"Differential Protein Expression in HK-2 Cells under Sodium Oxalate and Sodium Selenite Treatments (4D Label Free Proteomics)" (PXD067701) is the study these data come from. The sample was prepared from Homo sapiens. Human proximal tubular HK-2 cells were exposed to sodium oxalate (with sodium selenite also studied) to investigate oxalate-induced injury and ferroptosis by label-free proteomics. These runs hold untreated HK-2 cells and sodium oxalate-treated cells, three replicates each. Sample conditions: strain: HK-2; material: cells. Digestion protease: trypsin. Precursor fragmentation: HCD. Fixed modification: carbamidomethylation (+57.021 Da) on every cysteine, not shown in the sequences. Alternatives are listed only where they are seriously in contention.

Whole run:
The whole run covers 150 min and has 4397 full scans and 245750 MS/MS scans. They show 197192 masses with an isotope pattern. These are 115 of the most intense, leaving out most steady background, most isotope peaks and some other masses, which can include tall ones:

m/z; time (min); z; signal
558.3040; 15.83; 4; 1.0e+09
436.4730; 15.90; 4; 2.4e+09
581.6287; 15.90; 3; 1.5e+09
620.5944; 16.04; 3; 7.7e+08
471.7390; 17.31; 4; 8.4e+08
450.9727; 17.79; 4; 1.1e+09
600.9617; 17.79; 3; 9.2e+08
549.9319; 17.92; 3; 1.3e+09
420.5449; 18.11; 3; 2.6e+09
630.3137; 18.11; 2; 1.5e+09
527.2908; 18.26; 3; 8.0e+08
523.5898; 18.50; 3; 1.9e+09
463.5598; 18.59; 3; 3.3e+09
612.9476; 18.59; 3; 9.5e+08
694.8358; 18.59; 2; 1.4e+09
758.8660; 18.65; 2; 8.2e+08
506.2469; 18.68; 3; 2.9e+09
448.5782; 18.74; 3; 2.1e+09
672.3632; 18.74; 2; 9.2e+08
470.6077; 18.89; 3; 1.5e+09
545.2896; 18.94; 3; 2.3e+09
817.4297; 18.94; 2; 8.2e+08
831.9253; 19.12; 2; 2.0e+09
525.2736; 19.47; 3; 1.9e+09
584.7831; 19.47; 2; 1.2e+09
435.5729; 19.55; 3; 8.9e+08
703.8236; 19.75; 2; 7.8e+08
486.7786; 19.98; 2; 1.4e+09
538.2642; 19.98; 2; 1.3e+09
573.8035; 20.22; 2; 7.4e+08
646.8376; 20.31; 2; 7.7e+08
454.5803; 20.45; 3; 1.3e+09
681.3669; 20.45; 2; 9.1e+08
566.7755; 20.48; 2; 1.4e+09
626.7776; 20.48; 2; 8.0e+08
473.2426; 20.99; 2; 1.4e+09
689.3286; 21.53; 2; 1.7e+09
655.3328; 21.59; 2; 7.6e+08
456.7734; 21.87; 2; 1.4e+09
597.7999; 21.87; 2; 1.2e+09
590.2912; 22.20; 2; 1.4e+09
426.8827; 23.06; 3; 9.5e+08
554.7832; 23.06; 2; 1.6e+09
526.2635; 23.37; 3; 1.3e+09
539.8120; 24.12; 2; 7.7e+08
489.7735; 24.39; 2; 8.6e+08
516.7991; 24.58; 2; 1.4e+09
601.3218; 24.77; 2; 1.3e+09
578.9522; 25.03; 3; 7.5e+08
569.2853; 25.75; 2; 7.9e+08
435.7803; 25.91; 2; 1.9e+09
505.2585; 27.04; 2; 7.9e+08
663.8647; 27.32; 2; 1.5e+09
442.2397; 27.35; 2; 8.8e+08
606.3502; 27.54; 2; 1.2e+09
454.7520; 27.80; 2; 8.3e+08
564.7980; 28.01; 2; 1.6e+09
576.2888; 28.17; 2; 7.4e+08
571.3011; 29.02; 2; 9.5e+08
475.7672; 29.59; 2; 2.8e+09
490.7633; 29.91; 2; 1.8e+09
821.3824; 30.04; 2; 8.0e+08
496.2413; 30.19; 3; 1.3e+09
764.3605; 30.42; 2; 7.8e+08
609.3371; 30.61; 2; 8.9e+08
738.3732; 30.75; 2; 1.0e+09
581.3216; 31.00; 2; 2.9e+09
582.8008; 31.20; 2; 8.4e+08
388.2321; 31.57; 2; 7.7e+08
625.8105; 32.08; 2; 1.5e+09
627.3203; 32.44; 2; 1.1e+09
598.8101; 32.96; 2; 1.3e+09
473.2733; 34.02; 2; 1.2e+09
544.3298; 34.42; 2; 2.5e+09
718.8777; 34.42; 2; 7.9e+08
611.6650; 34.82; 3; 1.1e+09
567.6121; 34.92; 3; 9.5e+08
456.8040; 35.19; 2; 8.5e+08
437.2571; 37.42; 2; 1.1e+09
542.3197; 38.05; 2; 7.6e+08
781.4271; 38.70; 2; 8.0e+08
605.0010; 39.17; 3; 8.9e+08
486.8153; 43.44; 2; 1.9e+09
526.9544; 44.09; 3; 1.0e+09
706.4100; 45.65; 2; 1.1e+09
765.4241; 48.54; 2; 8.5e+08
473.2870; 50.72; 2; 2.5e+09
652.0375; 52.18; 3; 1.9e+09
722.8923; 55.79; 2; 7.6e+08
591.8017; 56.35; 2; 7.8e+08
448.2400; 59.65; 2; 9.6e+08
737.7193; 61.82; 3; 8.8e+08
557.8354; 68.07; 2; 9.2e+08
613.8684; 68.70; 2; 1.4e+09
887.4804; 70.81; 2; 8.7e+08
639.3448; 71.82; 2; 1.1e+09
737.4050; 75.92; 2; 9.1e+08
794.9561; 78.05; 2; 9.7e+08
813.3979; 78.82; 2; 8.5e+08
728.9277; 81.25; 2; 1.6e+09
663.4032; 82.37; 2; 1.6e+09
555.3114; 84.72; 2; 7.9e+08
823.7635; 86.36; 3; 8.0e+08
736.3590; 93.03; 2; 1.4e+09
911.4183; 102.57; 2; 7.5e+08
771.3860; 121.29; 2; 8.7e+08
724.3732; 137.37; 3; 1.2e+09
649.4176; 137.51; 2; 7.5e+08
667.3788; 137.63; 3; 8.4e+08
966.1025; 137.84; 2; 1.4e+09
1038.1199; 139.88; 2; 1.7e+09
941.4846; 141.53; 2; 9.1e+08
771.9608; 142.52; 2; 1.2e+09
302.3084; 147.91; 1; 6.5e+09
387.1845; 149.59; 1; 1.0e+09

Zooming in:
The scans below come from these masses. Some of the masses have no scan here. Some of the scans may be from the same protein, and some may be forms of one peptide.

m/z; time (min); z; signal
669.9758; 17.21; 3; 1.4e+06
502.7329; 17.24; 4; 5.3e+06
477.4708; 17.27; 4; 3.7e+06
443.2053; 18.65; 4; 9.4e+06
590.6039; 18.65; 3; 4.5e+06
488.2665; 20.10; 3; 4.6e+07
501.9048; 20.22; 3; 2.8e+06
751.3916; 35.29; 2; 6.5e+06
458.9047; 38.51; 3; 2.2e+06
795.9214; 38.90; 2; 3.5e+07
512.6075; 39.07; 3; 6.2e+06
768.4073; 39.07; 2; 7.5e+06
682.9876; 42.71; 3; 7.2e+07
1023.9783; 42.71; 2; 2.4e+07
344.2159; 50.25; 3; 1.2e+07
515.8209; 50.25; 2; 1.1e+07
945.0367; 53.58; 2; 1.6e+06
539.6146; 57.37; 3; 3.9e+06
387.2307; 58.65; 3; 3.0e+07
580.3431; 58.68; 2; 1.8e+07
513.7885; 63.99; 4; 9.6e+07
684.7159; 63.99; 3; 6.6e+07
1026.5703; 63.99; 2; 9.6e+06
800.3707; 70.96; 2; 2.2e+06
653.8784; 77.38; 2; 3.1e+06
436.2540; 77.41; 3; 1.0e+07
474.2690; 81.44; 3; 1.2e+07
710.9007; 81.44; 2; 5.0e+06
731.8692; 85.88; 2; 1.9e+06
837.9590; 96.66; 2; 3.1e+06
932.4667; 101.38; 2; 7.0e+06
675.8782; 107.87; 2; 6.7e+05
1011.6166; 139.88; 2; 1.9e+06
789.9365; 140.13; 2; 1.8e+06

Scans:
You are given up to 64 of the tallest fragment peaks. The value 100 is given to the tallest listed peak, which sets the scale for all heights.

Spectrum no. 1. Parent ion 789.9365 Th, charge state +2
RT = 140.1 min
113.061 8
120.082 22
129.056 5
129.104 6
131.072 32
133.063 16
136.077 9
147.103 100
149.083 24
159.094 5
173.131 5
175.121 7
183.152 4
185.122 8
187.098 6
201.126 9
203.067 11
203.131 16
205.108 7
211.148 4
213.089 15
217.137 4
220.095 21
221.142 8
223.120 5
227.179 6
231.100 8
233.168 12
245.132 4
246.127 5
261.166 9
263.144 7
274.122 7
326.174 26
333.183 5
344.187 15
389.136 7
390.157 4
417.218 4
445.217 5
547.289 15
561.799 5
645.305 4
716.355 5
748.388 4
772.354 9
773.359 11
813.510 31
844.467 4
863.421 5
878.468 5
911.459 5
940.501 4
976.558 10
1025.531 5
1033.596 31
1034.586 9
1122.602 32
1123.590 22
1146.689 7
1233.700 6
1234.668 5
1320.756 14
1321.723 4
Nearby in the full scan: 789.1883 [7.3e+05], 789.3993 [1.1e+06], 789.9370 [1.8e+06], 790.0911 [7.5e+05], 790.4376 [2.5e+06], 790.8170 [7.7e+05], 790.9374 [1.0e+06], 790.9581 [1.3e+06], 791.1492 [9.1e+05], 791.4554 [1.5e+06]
Annotation: 120.08 F immonium, 129.10 y1-H2O, 213.09 b2-H2O, 231.10 b2, 326.17 b3-H2O, 344.19 b3, 561.80 y10^2+, 878.47 y8, 1025.53 y9, 1122.60 y10
Likeliest peptide: ETLLPFAEAEAFLK
Conf.: highly likely
From: MAP7 domain-containing protein 1 (MAP7D1, Q3KQU3)

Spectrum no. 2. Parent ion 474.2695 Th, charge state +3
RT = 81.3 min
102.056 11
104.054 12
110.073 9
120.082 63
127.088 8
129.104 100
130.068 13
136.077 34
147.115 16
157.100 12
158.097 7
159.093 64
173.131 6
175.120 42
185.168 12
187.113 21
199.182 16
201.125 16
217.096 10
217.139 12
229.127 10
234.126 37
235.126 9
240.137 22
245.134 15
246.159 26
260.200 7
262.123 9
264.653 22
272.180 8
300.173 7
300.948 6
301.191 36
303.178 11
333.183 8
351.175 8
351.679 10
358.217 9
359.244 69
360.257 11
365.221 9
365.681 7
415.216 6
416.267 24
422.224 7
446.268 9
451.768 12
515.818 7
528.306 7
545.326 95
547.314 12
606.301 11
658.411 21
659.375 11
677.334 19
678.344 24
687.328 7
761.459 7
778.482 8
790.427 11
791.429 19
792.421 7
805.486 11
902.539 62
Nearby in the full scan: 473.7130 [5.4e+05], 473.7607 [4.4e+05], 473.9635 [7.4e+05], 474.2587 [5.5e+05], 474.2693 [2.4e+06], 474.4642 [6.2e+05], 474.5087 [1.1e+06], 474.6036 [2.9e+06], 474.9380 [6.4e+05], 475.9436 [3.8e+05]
Annotation: 102.06 E immonium, 120.08 F immonium, 158.10 y1-NH3, 159.09 W immonium, 175.12 y1, 229.13 y2-NH3, 234.13 a2, 246.16 y2, 262.12 b2, 264.65 y4-NH3^2+, 272.18 int. LW-CO, 300.17 int. LW, 358.22 int. PFL, 359.24 y3, 451.77 y7^2+, 515.82 y8^2+, 528.31 y4-NH3, 545.33 y4, 658.41 y5, 805.49 y6, 902.54 y7
Likeliest peptide: NFEKPFLWLAR
Conf.: almost certain
From: GTP-binding nuclear protein Ran (RAN, P62826)

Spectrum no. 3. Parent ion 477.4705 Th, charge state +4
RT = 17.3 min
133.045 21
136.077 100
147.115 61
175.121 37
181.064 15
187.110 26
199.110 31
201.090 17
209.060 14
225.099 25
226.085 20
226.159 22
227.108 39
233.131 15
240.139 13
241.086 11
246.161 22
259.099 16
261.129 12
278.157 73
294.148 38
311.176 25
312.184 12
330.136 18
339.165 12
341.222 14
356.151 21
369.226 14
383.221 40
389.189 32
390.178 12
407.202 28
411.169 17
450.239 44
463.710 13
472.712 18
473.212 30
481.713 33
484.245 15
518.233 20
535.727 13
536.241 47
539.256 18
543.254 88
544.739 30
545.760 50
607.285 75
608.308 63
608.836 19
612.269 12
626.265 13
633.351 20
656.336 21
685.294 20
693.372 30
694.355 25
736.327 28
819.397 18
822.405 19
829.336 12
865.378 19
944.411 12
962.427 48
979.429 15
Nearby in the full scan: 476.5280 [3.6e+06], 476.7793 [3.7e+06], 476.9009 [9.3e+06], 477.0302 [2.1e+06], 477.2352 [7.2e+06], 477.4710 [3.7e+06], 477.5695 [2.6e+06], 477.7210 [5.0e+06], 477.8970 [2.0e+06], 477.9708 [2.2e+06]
Annotation: 133.05 C(cam) immonium, 136.08 Y immonium, 175.12 y1, 225.10 b2, 246.16 y2, 261.13 b5-H2O^2+, 383.22 y3, 411.17 b4, 473.21 parent-NH3^4+, 481.71 y7-NH3^2+, 535.73 b9-H2O^2+, 539.26 b5, 543.25 y4, 544.74 b9^2+, 626.27 b10^2+, 656.34 y5, 819.40 y6, 979.43 y7
Likeliest peptide: HSGEKPYECYICHAR
Conf.: almost certain
From: Transcriptional repressor CTCF (CTCF, P49711)

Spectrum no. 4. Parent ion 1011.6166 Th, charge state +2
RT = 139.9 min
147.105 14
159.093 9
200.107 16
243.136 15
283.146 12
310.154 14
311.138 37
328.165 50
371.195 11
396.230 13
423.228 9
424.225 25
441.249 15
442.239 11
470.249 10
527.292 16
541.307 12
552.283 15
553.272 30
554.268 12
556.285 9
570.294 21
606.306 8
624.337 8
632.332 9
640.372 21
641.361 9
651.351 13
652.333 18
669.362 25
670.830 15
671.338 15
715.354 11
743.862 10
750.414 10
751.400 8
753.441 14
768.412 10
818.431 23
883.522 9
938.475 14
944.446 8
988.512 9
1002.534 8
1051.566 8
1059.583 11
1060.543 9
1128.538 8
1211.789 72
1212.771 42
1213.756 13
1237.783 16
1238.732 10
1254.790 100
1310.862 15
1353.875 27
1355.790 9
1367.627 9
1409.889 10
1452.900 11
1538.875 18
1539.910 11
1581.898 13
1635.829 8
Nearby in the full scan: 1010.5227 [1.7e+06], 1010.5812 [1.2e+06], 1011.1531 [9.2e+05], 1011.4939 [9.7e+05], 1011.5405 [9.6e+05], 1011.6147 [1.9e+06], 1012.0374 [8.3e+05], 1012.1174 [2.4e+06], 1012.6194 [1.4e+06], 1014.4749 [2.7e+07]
Annotation: 200.11 b2, 310.15 b3-H2O, 311.14 b3-NH3, 328.17 b3, 371.20 int. QIE, 424.23 b4-NH3, 441.25 b4, 552.28 b5-H2O, 553.27 b5-NH3, 570.29 b5, 651.35 b6-H2O, 652.33 b6-NH3, 669.36 b6, 750.41 b7-H2O, 751.40 b7-NH3, 1254.79 y12, 1353.88 y13
Likeliest peptide: QAQIEVVPSASALIIKALK[Carbamyl]
Conf.: less likely
Alternative assignments: QAQIEVVPSASALIIK[Carbamyl]ALK - less likely
The peaks do not settle the modification site.
From: Large ribosomal subunit protein uL11 (RPL12, P30050), if the peptide is right

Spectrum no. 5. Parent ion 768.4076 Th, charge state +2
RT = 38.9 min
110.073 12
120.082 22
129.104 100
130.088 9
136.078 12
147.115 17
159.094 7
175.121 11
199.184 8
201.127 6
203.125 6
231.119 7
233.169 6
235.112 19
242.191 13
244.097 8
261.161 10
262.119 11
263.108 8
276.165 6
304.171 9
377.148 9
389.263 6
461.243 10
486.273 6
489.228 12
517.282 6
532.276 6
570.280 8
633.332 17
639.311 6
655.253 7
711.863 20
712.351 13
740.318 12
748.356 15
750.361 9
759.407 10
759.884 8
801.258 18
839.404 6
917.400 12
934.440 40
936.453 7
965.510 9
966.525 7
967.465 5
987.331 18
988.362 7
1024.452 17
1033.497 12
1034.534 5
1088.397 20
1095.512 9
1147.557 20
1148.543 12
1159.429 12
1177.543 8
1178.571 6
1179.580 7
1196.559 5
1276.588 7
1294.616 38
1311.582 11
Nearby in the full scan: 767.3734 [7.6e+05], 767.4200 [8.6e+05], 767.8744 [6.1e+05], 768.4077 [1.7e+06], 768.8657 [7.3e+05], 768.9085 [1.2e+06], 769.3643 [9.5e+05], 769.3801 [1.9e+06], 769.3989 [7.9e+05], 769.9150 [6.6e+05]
Annotation: 120.08 F immonium, 129.10 y1-H2O, 130.09 y1-NH3, 147.12 y1, 159.09 W immonium, 242.19 b2, 276.17 y2, 389.26 b3, 461.24 y4, 486.27 b4-NH3, 532.28 y5, 633.33 y6, 639.31 y11-NH3^2+, 711.86 y12^2+, 748.36 y7, 759.41 parent-H2O^2+, 759.88 parent-NH3^2+, 917.40 y8-NH3, 934.44 y8, 1033.50 y9, 1147.56 y10, 1276.59 y11-H2O, 1294.62 y11
Likeliest peptide: IKFNVWDTAGQEK
Conf.: almost certain
From: GTP-binding nuclear protein Ran (RAN, P62826)

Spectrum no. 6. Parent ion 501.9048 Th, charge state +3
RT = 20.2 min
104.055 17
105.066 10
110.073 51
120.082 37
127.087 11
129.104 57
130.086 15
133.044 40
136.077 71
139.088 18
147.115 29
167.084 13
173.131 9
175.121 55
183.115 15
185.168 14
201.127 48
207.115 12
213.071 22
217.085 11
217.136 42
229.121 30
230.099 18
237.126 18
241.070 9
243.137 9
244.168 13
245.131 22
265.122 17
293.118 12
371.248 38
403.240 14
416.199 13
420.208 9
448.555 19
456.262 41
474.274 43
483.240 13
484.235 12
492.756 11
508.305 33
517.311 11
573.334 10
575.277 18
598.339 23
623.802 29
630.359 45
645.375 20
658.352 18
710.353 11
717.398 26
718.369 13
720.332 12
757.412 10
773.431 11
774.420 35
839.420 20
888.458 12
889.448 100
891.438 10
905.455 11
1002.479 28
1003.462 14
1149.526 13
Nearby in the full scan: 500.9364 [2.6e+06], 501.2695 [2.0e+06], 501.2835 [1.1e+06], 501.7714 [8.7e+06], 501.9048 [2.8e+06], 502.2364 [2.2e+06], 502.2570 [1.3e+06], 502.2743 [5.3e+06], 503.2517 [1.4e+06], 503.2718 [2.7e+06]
Annotation: 110.07 H immonium, 120.08 F immonium, 133.04 a1, 136.08 Y immonium, 175.12 y1, 230.10 a2, 371.25 y3, 420.21 y7^2+, 448.56 y11^3+, 508.31 y4, 575.28 y9^2+, 623.80 y10^2+, 839.42 y7, 1002.48 y8
Likeliest peptide: CPPFYESDHPVR
Conf.: highly likely
From: Nuclear pore complex protein Nup214 (NUP214, P35658)

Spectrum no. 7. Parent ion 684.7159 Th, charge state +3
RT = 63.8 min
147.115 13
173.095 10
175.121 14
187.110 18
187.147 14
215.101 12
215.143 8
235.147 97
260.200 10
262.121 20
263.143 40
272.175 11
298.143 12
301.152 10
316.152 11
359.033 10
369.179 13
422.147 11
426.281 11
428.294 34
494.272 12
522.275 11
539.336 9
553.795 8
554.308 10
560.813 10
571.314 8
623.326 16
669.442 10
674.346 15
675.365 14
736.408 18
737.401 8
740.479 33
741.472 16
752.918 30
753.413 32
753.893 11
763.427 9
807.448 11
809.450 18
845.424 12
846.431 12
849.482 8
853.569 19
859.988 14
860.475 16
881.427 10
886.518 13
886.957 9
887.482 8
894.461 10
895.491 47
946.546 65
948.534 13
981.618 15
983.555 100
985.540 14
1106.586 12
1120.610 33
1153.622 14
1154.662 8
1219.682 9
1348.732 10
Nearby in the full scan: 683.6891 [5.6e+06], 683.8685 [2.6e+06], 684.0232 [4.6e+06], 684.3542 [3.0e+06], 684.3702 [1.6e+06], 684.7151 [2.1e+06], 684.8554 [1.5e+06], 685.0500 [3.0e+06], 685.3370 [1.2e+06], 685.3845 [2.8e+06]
Annotation: 175.12 y1, 235.15 a2, 263.14 b2, 560.81 y9^2+, 674.35 y5, 752.92 y13^2+, 763.43 b14^2+, 809.45 y14^2+, 859.99 y15^2+, 895.49 y16^2+, 983.56 y8, 1120.61 y9, 1219.68 y10, 1348.73 y11
Likeliest peptide: YVATLGVEVHPLVFHTNR
Conf.: almost certain
From: GTP-binding nuclear protein Ran (RAN, P62826)

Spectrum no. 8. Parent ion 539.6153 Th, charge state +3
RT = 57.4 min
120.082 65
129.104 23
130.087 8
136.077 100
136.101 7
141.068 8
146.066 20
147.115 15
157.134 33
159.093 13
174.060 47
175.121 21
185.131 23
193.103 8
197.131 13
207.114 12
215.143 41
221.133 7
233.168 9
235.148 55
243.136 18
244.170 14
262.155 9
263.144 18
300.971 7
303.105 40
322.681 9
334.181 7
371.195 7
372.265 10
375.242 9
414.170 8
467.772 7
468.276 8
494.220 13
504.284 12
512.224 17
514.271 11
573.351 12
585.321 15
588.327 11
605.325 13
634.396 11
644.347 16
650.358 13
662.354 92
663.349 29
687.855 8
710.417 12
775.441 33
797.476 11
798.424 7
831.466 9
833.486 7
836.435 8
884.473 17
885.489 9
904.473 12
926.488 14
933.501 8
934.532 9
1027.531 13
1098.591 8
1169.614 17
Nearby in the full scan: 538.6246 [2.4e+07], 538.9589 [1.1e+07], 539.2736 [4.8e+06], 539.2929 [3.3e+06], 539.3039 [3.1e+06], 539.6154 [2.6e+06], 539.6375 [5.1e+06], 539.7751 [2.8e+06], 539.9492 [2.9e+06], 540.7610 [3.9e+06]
Annotation: 120.08 F immonium, 159.09 W immonium, 175.12 y1, 215.14 a2, 243.14 b2, 514.27 y8^2+, 573.35 y4, 687.86 y11^2+, 710.42 y5, 926.49 y7, 1027.53 y8
Likeliest peptide: LEEAFTSEHWLVR
Conf.: more likely than not
From: Dolichyl-diphosphooligosaccharide--protein glycosyltransferase subunit STT3B (STT3B, Q8TCJ2), if the peptide is right

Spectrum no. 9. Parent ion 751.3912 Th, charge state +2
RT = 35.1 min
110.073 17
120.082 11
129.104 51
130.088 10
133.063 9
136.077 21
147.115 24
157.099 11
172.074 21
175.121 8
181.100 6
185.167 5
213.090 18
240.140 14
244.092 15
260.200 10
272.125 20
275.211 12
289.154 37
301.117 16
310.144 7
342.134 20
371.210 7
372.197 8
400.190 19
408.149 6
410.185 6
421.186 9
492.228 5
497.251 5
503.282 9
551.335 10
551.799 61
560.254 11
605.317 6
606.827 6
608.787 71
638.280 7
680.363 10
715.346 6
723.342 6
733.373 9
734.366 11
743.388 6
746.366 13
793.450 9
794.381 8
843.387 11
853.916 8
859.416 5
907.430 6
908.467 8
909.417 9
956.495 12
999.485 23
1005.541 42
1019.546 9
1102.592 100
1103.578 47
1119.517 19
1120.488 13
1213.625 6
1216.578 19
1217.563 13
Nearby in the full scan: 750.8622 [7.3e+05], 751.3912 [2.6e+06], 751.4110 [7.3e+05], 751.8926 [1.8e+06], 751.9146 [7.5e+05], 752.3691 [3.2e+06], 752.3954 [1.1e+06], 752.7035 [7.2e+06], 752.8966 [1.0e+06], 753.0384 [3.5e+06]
Annotation: 129.10 a2, 130.09 y1-NH3, 136.08 Y immonium, 147.12 y1, 157.10 b2, 260.20 y2, 272.13 b3, 301.12 int. GDQ, 310.14 int. PPD, 400.19 b4, 503.28 y8^2+, 551.34 y4, 551.80 y9^2+, 606.83 y10-H2O^2+, 680.36 y5, 793.45 y6, 908.47 y7, 1005.54 y8, 1102.59 y9, 1213.63 y10-NH3
Likeliest peptide: VGDQPPDIEYQIK
Conf.: almost certain
From: Dynamin-2 (DNM2, P50570)

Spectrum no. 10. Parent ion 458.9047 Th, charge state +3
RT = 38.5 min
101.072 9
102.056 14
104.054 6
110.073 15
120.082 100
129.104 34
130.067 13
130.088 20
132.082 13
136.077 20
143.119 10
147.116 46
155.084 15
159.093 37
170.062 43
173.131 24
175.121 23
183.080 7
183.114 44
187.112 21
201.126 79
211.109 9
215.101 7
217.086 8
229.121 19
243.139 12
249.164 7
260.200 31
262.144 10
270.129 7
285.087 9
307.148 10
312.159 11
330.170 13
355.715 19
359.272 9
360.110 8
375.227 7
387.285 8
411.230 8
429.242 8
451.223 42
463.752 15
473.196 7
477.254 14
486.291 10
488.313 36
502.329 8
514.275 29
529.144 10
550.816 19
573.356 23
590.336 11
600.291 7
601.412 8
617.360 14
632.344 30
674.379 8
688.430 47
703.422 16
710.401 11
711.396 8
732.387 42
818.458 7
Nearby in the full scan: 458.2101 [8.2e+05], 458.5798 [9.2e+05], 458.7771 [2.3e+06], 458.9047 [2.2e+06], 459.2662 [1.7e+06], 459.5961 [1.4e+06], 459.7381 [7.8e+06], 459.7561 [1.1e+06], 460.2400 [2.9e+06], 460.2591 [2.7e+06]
Annotation: 102.06 a1, 110.07 H immonium, 120.08 F immonium, 159.09 W immonium, 175.12 y1, 183.08 b2-H2O, 355.72 y5^2+, 411.23 y6-H2O^2+, 463.75 y7^2+, 514.28 y8^2+, 573.36 y4
Likeliest peptide: EAFTSEHWLVR
Conf.: more likely than not
From: Dolichyl-diphosphooligosaccharide--protein glycosyltransferase subunit STT3B (STT3B, Q8TCJ2), if the peptide is right

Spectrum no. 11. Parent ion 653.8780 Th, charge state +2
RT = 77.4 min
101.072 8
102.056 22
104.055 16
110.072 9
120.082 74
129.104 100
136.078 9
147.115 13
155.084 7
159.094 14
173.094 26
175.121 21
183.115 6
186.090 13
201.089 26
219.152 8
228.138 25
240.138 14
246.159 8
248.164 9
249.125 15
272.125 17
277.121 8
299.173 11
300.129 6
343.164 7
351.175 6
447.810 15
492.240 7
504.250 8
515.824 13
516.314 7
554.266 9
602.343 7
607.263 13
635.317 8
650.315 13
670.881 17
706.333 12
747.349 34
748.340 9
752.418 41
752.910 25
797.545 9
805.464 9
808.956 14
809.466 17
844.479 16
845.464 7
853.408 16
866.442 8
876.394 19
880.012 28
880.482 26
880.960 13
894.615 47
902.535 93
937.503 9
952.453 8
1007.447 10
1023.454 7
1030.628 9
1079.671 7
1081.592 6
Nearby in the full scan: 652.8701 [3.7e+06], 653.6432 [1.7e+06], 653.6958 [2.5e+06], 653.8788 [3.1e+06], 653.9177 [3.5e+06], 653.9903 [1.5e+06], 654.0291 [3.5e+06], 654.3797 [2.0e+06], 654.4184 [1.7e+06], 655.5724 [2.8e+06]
Against scan 2, this peptide measures about 114.05 Da lighter. Recurring here: scan 2's y1, y2, y7 and y8^2+.
Annotation: 102.06 E immonium, 120.08 F immonium, 159.09 W immonium, 175.12 y1, 246.16 y2, 249.13 a2, 277.12 b2, 515.82 y8^2+, 902.54 y7, 1030.63 y8
Likeliest peptide: FEKPFLWLAR
Conf.: almost certain
From: GTP-binding nuclear protein Ran (RAN, P62826)

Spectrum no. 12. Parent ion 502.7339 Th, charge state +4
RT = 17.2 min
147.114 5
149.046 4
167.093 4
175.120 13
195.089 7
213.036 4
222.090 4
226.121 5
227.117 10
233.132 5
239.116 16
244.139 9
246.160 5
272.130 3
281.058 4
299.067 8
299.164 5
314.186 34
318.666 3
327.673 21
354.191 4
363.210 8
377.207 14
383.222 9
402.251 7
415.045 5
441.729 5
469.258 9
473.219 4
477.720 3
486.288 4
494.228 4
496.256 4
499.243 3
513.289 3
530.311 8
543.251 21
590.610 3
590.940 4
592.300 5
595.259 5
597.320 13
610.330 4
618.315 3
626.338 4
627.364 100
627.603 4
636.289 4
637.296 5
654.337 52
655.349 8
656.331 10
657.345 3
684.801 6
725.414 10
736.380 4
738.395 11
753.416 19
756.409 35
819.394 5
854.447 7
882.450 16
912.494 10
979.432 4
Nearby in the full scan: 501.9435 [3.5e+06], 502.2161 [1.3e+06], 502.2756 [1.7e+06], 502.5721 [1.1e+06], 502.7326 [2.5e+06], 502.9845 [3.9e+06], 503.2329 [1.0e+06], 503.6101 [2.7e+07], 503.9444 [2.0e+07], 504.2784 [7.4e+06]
Against scan 3, the neutral mass is about 101.05 Da heavier. The two peak together, so the shorter may have broken off the longer in the ion source. Recurring here: scan 3's y1, y2, y3, y4, y5, y6 and y7. Shifted by that mass, divided by the ion's charge: that scan's b9^2+ to 595.26 (b10^2+ here).
Annotation: 175.12 y1, 239.12 b2, 246.16 y2, 272.13 y4^2+, 383.22 y3, 543.25 y4, 590.61 y14^3+, 590.94 y14^3+ isotope, 595.26 b10^2+, 636.29 y15^3+, 656.33 y5, 684.80 y10^2+, 819.39 y6, 979.43 y7
Likeliest peptide: THSGEKPYECYICHAR
Conf.: almost certain
From: Transcriptional repressor CTCF (CTCF, P49711)

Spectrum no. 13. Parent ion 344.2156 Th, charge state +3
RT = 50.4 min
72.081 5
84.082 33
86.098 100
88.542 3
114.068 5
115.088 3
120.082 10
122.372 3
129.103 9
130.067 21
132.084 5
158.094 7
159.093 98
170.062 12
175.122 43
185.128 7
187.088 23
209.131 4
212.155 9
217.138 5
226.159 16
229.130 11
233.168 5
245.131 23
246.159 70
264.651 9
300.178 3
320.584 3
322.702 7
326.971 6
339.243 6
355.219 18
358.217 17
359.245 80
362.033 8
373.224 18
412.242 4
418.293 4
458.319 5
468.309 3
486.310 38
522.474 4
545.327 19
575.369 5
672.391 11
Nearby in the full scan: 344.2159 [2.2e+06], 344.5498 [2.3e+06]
Compared with scan 2, this peptide measures about 390.16 Da lighter. Shared peaks include scan 2's y1, y2, y3 and y4.
Annotation: 84.08 K-NH3 immonium, 86.10 L/I immonium, 120.08 F immonium, 158.09 y1-NH3, 159.09 W immonium, 175.12 y1, 209.13 b2-NH3, 217.14 int. PF-CO, 226.16 b2, 229.13 y2-NH3, 245.13 int. PF, 246.16 y2, 264.65 y4-NH3^2+, 355.22 b3-H2O, 358.22 int. PFL, 359.25 y3, 373.22 b3, 458.32 a4, 468.31 b4-H2O, 486.31 b4, 545.33 y4, 672.39 b5
Likeliest peptide: KPFLWLAR
Conf.: almost certain
From: GTP-binding nuclear protein Ran (RAN, P62826)

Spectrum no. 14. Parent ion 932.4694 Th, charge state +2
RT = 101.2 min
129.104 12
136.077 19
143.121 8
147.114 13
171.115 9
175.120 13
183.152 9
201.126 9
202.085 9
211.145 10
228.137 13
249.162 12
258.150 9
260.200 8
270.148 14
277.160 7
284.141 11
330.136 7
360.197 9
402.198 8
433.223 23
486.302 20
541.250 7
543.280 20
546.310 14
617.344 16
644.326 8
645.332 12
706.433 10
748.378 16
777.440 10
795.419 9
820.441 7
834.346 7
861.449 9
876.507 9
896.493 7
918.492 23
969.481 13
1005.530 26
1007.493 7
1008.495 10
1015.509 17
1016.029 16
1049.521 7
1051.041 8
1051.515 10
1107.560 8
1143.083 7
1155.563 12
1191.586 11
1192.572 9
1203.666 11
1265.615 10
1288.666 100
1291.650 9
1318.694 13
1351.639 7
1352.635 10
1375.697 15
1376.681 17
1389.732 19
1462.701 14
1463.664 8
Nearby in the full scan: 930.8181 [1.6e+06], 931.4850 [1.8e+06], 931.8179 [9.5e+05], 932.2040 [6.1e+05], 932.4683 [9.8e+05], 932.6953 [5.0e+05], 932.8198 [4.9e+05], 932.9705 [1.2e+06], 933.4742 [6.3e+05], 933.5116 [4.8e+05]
Annotation: 175.12 y1, 258.15 int. SGL, 270.15 b3-H2O, 402.20 b4, 433.22 y4, 546.31 y5, 617.34 y6, 748.38 y7, 861.45 y8, 918.49 y9, 1005.53 y10, 1191.59 y11, 1288.67 y12, 1375.70 y13, 1462.70 y14
Likeliest peptide: SSLNSSPWSGLMALGNSR
Conf.: almost certain
From: Dolichyl-diphosphooligosaccharide--protein glycosyltransferase subunit STT3B (STT3B, Q8TCJ2)

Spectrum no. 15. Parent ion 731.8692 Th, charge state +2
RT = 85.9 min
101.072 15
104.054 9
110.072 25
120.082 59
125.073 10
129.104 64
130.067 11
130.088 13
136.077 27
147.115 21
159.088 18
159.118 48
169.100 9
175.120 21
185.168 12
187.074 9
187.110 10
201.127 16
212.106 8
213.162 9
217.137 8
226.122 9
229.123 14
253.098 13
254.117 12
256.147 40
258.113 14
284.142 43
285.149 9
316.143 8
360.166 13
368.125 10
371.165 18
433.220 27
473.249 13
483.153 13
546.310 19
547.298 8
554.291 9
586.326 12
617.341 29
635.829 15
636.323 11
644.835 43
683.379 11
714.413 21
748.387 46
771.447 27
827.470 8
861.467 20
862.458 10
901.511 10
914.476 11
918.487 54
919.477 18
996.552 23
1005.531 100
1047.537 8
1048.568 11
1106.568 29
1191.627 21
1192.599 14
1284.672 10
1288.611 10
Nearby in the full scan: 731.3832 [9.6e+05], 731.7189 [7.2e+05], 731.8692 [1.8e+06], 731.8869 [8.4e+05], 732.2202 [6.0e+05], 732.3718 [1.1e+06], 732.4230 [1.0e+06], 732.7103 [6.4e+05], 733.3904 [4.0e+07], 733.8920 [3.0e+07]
Relative to scan 14, the neutral mass is about 401.20 Da lighter. Shared peaks include scan 14's y1, y4, y5, y6, y7, y8, y9 and y10.
Annotation: 104.05 M immonium, 175.12 y1, 254.12 b3-H2O, 433.22 y4, 546.31 y5, 617.34 y6, 635.83 y12-H2O^2+, 636.32 y12-NH3^2+, 644.84 y12^2+, 748.39 y7, 861.47 y8, 918.49 y9, 1005.53 y10, 1288.61 b13
Likeliest peptide: SSPWSGLMALGNSR
Conf.: almost certain
From: Dolichyl-diphosphooligosaccharide--protein glycosyltransferase subunit STT3B (STT3B, Q8TCJ2)

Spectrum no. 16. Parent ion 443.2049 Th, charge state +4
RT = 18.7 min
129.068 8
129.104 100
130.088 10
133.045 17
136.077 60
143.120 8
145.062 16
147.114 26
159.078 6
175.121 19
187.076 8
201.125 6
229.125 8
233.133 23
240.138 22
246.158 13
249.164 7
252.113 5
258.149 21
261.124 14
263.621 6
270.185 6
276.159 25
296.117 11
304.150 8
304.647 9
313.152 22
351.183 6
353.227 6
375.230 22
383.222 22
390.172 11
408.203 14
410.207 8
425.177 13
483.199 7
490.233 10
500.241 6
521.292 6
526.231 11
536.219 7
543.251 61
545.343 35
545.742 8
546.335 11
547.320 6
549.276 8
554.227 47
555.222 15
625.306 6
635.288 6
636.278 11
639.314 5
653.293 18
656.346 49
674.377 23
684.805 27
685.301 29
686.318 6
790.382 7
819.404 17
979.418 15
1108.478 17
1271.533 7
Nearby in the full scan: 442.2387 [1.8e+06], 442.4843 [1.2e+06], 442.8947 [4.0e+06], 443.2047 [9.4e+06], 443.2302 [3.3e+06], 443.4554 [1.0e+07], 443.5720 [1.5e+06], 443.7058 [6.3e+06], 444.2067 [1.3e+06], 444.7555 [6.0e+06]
Against scan 3, this peptide measures about 137.06 Da lighter. Recurring here: that scan's y1, y2, y3, y4, y5, y6 and y7.
Annotation: 133.05 C(cam) immonium, 136.08 Y immonium, 145.06 b2, 175.12 y1, 246.16 y2, 263.62 y4-NH3^2+, 383.22 y3, 390.17 int. PYE, 410.21 y6^2+, 526.23 y4-NH3, 543.25 y4, 545.74 y8-H2O^2+, 636.28 y9^2+, 639.31 y5-NH3, 656.35 y5, 684.81 y10^2+, 685.30 b11-H2O^2+, 819.40 y6, 979.42 y7, 1108.48 y8, 1271.53 y9
Likeliest peptide: SGEKPYECYICHAR
Conf.: almost certain
From: Transcriptional repressor CTCF (CTCF, P49711)

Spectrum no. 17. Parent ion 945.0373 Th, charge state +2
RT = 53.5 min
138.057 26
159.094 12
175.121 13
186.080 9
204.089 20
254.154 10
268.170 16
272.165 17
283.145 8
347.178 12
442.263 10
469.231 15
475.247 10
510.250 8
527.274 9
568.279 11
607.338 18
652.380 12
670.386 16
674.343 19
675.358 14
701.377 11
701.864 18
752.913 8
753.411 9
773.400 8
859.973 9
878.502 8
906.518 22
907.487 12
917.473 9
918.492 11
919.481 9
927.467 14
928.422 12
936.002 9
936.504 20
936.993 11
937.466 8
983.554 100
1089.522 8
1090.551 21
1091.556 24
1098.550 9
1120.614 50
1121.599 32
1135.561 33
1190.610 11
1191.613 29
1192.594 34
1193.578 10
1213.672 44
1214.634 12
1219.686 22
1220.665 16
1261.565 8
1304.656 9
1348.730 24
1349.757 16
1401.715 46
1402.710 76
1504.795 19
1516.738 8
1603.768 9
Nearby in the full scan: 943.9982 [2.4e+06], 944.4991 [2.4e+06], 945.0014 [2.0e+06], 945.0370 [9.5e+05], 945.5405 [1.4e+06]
Against scan 7, this peptide measures about 163.07 Da lighter. The peaks in common include that scan's y1, y5, y8, y9, y10, y11, y13^2+ and y15^2+.
Annotation: 175.12 y1, 254.15 b3-H2O, 272.17 b3, 510.25 y4-NH3, 527.27 y4, 652.38 b7-H2O, 670.39 b7, 674.34 y5, 752.91 y13^2+, 753.41 y13^2+ isotope, 859.97 y15^2+, 906.52 b9, 983.55 y8, 1120.61 y9, 1219.69 y10, 1348.73 y11
Likeliest peptide: VATLGVEVHPLVFHTNR
Conf.: almost certain
From: GTP-binding nuclear protein Ran (RAN, P62826)

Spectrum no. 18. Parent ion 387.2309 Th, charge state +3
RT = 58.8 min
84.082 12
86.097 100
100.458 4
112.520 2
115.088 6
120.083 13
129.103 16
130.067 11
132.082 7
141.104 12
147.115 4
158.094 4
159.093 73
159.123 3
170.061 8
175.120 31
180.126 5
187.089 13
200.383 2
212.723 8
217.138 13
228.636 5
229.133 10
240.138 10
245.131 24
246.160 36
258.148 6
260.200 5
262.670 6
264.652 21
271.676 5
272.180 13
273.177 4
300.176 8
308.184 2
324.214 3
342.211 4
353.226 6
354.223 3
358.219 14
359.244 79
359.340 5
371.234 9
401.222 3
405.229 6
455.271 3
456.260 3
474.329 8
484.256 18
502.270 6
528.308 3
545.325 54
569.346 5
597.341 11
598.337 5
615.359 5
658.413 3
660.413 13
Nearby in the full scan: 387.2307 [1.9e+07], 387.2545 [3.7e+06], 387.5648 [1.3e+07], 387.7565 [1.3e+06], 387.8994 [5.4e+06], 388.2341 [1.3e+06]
Against scan 13, the neutral mass is about 129.05 Da heavier. Recurring here: scan 13's y1, y2, y3 and y4. Moved by the same mass: scan 13's b3 to 502.27 (b4 here), b4 to 615.36 (b5 here).
Annotation: 84.08 K-NH3 immonium, 86.10 L/I immonium, 120.08 F immonium, 158.09 y1-NH3, 159.09 W immonium, 175.12 y1, 180.13 y3^2+, 217.14 int. PF-CO, 229.13 y2-NH3, 240.14 b2-H2O, 245.13 int. PF, 246.16 y2, 258.15 b2, 264.65 y4-NH3^2+, 272.18 int. LW-CO, 300.18 int. LW, 308.18 b5^2+, 342.21 y3-NH3, 358.22 int. PFL, 359.24 y3, 401.22 b6^2+, 484.26 b4-H2O, 502.27 b4, 528.31 y4-NH3, 545.33 y4, 597.34 b5-H2O, 598.34 b5-NH3, 615.36 b5, 658.41 y5
Likeliest peptide: EKPFLWLAR
Conf.: almost certain
From: GTP-binding nuclear protein Ran (RAN, P62826)

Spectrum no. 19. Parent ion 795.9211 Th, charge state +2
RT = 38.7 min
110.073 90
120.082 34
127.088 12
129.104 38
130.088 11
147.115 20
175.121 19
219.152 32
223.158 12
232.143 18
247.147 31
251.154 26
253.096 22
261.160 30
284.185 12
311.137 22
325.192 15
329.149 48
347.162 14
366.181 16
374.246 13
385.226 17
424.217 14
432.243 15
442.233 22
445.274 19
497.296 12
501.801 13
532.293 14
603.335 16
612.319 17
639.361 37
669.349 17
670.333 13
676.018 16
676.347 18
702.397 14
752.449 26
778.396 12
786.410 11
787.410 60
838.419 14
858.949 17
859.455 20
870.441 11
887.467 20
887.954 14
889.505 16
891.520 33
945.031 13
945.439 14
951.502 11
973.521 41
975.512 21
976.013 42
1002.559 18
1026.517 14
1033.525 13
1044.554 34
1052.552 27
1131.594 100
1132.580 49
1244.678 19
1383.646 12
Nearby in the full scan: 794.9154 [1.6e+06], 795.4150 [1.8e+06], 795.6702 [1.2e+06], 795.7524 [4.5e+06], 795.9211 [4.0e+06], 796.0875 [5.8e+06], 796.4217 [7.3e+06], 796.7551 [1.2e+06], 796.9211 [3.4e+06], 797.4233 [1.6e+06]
Annotation: none made
Likeliest peptide: unknown

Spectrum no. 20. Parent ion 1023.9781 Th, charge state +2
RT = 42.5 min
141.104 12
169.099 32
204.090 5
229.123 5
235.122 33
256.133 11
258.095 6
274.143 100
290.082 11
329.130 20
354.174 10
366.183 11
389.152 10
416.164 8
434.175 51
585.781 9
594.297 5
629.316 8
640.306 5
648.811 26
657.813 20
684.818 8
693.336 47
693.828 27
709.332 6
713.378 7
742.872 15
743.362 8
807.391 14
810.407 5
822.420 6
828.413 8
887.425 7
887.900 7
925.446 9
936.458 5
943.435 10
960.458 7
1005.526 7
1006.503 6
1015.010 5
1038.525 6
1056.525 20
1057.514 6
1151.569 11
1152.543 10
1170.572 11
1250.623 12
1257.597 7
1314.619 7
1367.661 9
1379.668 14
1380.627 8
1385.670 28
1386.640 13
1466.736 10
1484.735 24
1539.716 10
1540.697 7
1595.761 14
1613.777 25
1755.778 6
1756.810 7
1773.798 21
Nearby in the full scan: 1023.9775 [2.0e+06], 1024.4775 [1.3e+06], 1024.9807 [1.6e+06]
Annotation: 141.10 int. PA-CO, 169.10 int. PA, 229.12 int. DI, 235.12 b2, 256.13 y3-H2O, 258.10 int. CP, 274.14 y3, 290.08 int. EC, 329.13 int. CPA, 354.17 b3-H2O, 366.18 int. HDI, 389.15 int. VEC, 416.16 y4-H2O, 434.18 y4, 585.78 b10^2+, 629.32 b11^2+, 648.81 b12-H2O^2+, 657.81 b12^2+, 684.82 b13-NH3^2+, 693.34 b13^2+, 713.38 b6, 742.87 b14^2+, 807.39 b15^2+, 810.41 b7-H2O, 828.41 b7, 887.43 b16^2+, 943.44 b8, 1038.53 b9-H2O, 1056.53 b9, 1152.54 b10-H2O, 1170.57 b10, 1257.60 b11, 1314.62 b12, 1367.66 b13-H2O, 1385.67 b13, 1466.74 b14-H2O, 1484.74 b14, 1595.76 b15-H2O, 1613.78 b15, 1755.78 b16-H2O, 1756.81 b16-NH3, 1773.80 b16
Likeliest peptide: HPHDIIDDINSGAVECPAS
Conf.: almost certain
From: Large ribosomal subunit protein uL11 (RPL12, P30050)

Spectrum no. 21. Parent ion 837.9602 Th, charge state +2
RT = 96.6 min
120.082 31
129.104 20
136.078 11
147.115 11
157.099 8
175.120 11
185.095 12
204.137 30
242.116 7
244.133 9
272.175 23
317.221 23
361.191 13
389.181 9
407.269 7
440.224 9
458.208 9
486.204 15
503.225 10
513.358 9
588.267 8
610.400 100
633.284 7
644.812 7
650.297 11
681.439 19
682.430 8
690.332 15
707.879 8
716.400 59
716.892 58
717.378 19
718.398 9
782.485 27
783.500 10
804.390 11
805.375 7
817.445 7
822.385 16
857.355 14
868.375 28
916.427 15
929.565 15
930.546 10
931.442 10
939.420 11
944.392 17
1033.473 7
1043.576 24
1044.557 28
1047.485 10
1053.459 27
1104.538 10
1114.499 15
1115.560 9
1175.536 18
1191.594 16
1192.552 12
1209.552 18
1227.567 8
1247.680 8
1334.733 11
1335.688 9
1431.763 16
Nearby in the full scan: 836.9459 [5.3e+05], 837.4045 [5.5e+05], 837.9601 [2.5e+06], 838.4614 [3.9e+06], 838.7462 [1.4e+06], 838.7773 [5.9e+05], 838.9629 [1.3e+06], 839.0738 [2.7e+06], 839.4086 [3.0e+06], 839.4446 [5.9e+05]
Annotation: 120.08 F immonium, 129.10 y1-H2O, 147.12 y1, 204.14 y2, 242.12 int. PSG, 244.13 b3, 317.22 y3, 407.27 int. PPVL, 610.40 y6, 681.44 y7, 707.88 y14-NH3^2+, 716.40 y14^2+, 782.49 y8, 929.57 y9, 1047.49 b11-H2O, 1247.68 y12, 1334.73 y13, 1431.76 y14
Likeliest peptide: SGVPSGFNFTAPPVLGK
Conf.: almost certain
From: Nuclear pore complex protein Nup214 (NUP214, P35658)

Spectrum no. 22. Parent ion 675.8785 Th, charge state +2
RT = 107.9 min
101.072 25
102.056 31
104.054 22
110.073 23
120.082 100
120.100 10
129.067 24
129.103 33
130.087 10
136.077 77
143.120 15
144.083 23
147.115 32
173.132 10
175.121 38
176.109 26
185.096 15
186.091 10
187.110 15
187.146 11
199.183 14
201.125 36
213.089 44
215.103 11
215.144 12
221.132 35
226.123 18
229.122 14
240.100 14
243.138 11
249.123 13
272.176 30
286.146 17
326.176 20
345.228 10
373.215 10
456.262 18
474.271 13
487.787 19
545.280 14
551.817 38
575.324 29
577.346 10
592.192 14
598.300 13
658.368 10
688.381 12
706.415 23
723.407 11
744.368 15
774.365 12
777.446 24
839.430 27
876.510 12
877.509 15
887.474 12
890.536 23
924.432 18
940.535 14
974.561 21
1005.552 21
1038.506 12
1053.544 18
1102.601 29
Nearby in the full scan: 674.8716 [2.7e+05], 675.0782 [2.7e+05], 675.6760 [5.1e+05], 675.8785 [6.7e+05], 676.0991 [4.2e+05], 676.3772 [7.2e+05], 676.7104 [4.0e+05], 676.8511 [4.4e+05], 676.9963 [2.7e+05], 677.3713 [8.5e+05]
Annotation: 102.06 E immonium, 120.08 F immonium, 129.10 y1-H2O, 130.09 y1-NH3, 147.12 y1, 221.13 a2, 249.12 b2, 551.82 y10^2+, 706.42 y6, 777.45 y7, 890.54 y8, 1005.55 y9, 1102.60 y10
Likeliest peptide: FTPDLAFEAIVK
Conf.: almost certain
From: Dynamin-2 (DNM2, P50570)

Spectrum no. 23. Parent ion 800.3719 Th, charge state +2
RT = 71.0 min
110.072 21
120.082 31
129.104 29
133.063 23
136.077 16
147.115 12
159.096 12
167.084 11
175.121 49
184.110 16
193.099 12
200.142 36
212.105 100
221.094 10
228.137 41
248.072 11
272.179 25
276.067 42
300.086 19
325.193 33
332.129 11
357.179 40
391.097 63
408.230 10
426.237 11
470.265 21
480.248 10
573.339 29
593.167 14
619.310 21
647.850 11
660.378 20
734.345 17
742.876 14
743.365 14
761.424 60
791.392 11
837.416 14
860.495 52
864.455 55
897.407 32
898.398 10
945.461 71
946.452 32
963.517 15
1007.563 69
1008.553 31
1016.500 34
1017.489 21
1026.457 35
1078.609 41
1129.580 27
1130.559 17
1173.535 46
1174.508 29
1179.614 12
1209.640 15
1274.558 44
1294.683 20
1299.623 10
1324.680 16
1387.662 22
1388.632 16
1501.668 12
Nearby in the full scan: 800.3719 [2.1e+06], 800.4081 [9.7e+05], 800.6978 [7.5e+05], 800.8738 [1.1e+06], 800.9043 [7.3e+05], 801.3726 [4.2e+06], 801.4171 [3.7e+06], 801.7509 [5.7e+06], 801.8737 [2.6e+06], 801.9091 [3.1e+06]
Annotation: 120.08 F immonium, 175.12 y1, 248.07 a2, 276.07 b2, 391.10 b3, 573.34 y5, 593.17 b5, 660.38 y6, 734.35 y13-NH3^2+, 761.42 y7, 860.50 y8, 1007.56 y9, 1078.61 y10, 1209.64 y11, 1324.68 y12
Likeliest peptide: DCDMAFVTSGELVR
Conf.: almost certain
From: Transcriptional repressor CTCF (CTCF, P49711)

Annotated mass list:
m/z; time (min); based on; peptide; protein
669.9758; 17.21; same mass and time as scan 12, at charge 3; THSGEKPYECYICHAR; CTCF
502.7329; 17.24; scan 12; THSGEKPYECYICHAR; CTCF
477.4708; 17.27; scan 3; HSGEKPYECYICHAR; CTCF
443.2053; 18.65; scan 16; SGEKPYECYICHAR; CTCF
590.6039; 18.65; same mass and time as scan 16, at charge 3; SGEKPYECYICHAR; CTCF
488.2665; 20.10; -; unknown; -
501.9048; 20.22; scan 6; CPPFYESDHPVR; NUP214
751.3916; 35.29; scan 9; VGDQPPDIEYQIK; DNM2
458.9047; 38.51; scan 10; EAFTSEHWLVR (uncertain); STT3B, if the peptide is right
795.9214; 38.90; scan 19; unknown; -
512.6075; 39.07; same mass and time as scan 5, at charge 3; IKFNVWDTAGQEK; RAN
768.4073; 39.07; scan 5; IKFNVWDTAGQEK; RAN
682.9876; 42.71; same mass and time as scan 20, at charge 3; HPHDIIDDINSGAVECPAS; RPL12
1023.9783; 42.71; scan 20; HPHDIIDDINSGAVECPAS; RPL12
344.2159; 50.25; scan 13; KPFLWLAR; RAN
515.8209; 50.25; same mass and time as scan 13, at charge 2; KPFLWLAR; RAN
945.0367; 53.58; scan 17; VATLGVEVHPLVFHTNR; RAN
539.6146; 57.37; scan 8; LEEAFTSEHWLVR (uncertain); STT3B, if the peptide is right
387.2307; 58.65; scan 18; EKPFLWLAR; RAN
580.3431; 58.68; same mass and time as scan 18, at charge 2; EKPFLWLAR; RAN
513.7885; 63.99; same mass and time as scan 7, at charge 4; YVATLGVEVHPLVFHTNR; RAN
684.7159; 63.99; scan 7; YVATLGVEVHPLVFHTNR; RAN
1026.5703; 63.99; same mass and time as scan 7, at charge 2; YVATLGVEVHPLVFHTNR; RAN
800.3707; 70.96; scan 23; DCDMAFVTSGELVR; CTCF
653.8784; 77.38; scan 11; FEKPFLWLAR; RAN
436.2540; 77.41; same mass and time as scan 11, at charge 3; FEKPFLWLAR; RAN
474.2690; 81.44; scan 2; NFEKPFLWLAR; RAN
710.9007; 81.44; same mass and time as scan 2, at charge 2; NFEKPFLWLAR; RAN
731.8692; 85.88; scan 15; SSPWSGLMALGNSR; STT3B
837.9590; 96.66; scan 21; SGVPSGFNFTAPPVLGK; NUP214
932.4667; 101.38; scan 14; SSLNSSPWSGLMALGNSR; STT3B
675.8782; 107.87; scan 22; FTPDLAFEAIVK; DNM2
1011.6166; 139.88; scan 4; QAQIEVVPSASALIIKALK[Carbamyl] (only a guess); RPL12, if the peptide is right
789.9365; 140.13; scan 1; ETLLPFAEAEAFLK; MAP7D1

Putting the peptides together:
- Scans 2, 5, 7, 11, 13, 17 and 18: 7 peptides of GTP-binding nuclear protein Ran (RAN, P62826). These scans cover residues 39-56, 59-71 and 156-166 of its 216 residues.
- Scans 3, 12, 16 and 23: 4 peptides of Transcriptional repressor CTCF (CTCF, P49711). These scans cover residues 326-339 and 400-415 of its 727 residues.
- Scans 6 and 21: 2 peptides of Nuclear pore complex protein Nup214 (NUP214, P35658). These scans cover residues 231-242 and 1366-1382 of its 2090 residues.
- Scans 9 and 22: 2 peptides of Dynamin-2 (DNM2, P50570). These scans cover residues 145-157 and 403-414 of its 870 residues.
- Scans 14 and 15: 2 peptides of Dolichyl-diphosphooligosaccharide--protein glycosyltransferase subunit STT3B (STT3B, Q8TCJ2). These scans cover residues 13-30 of its 826 residues. Scans 8 and 10 may belong here too.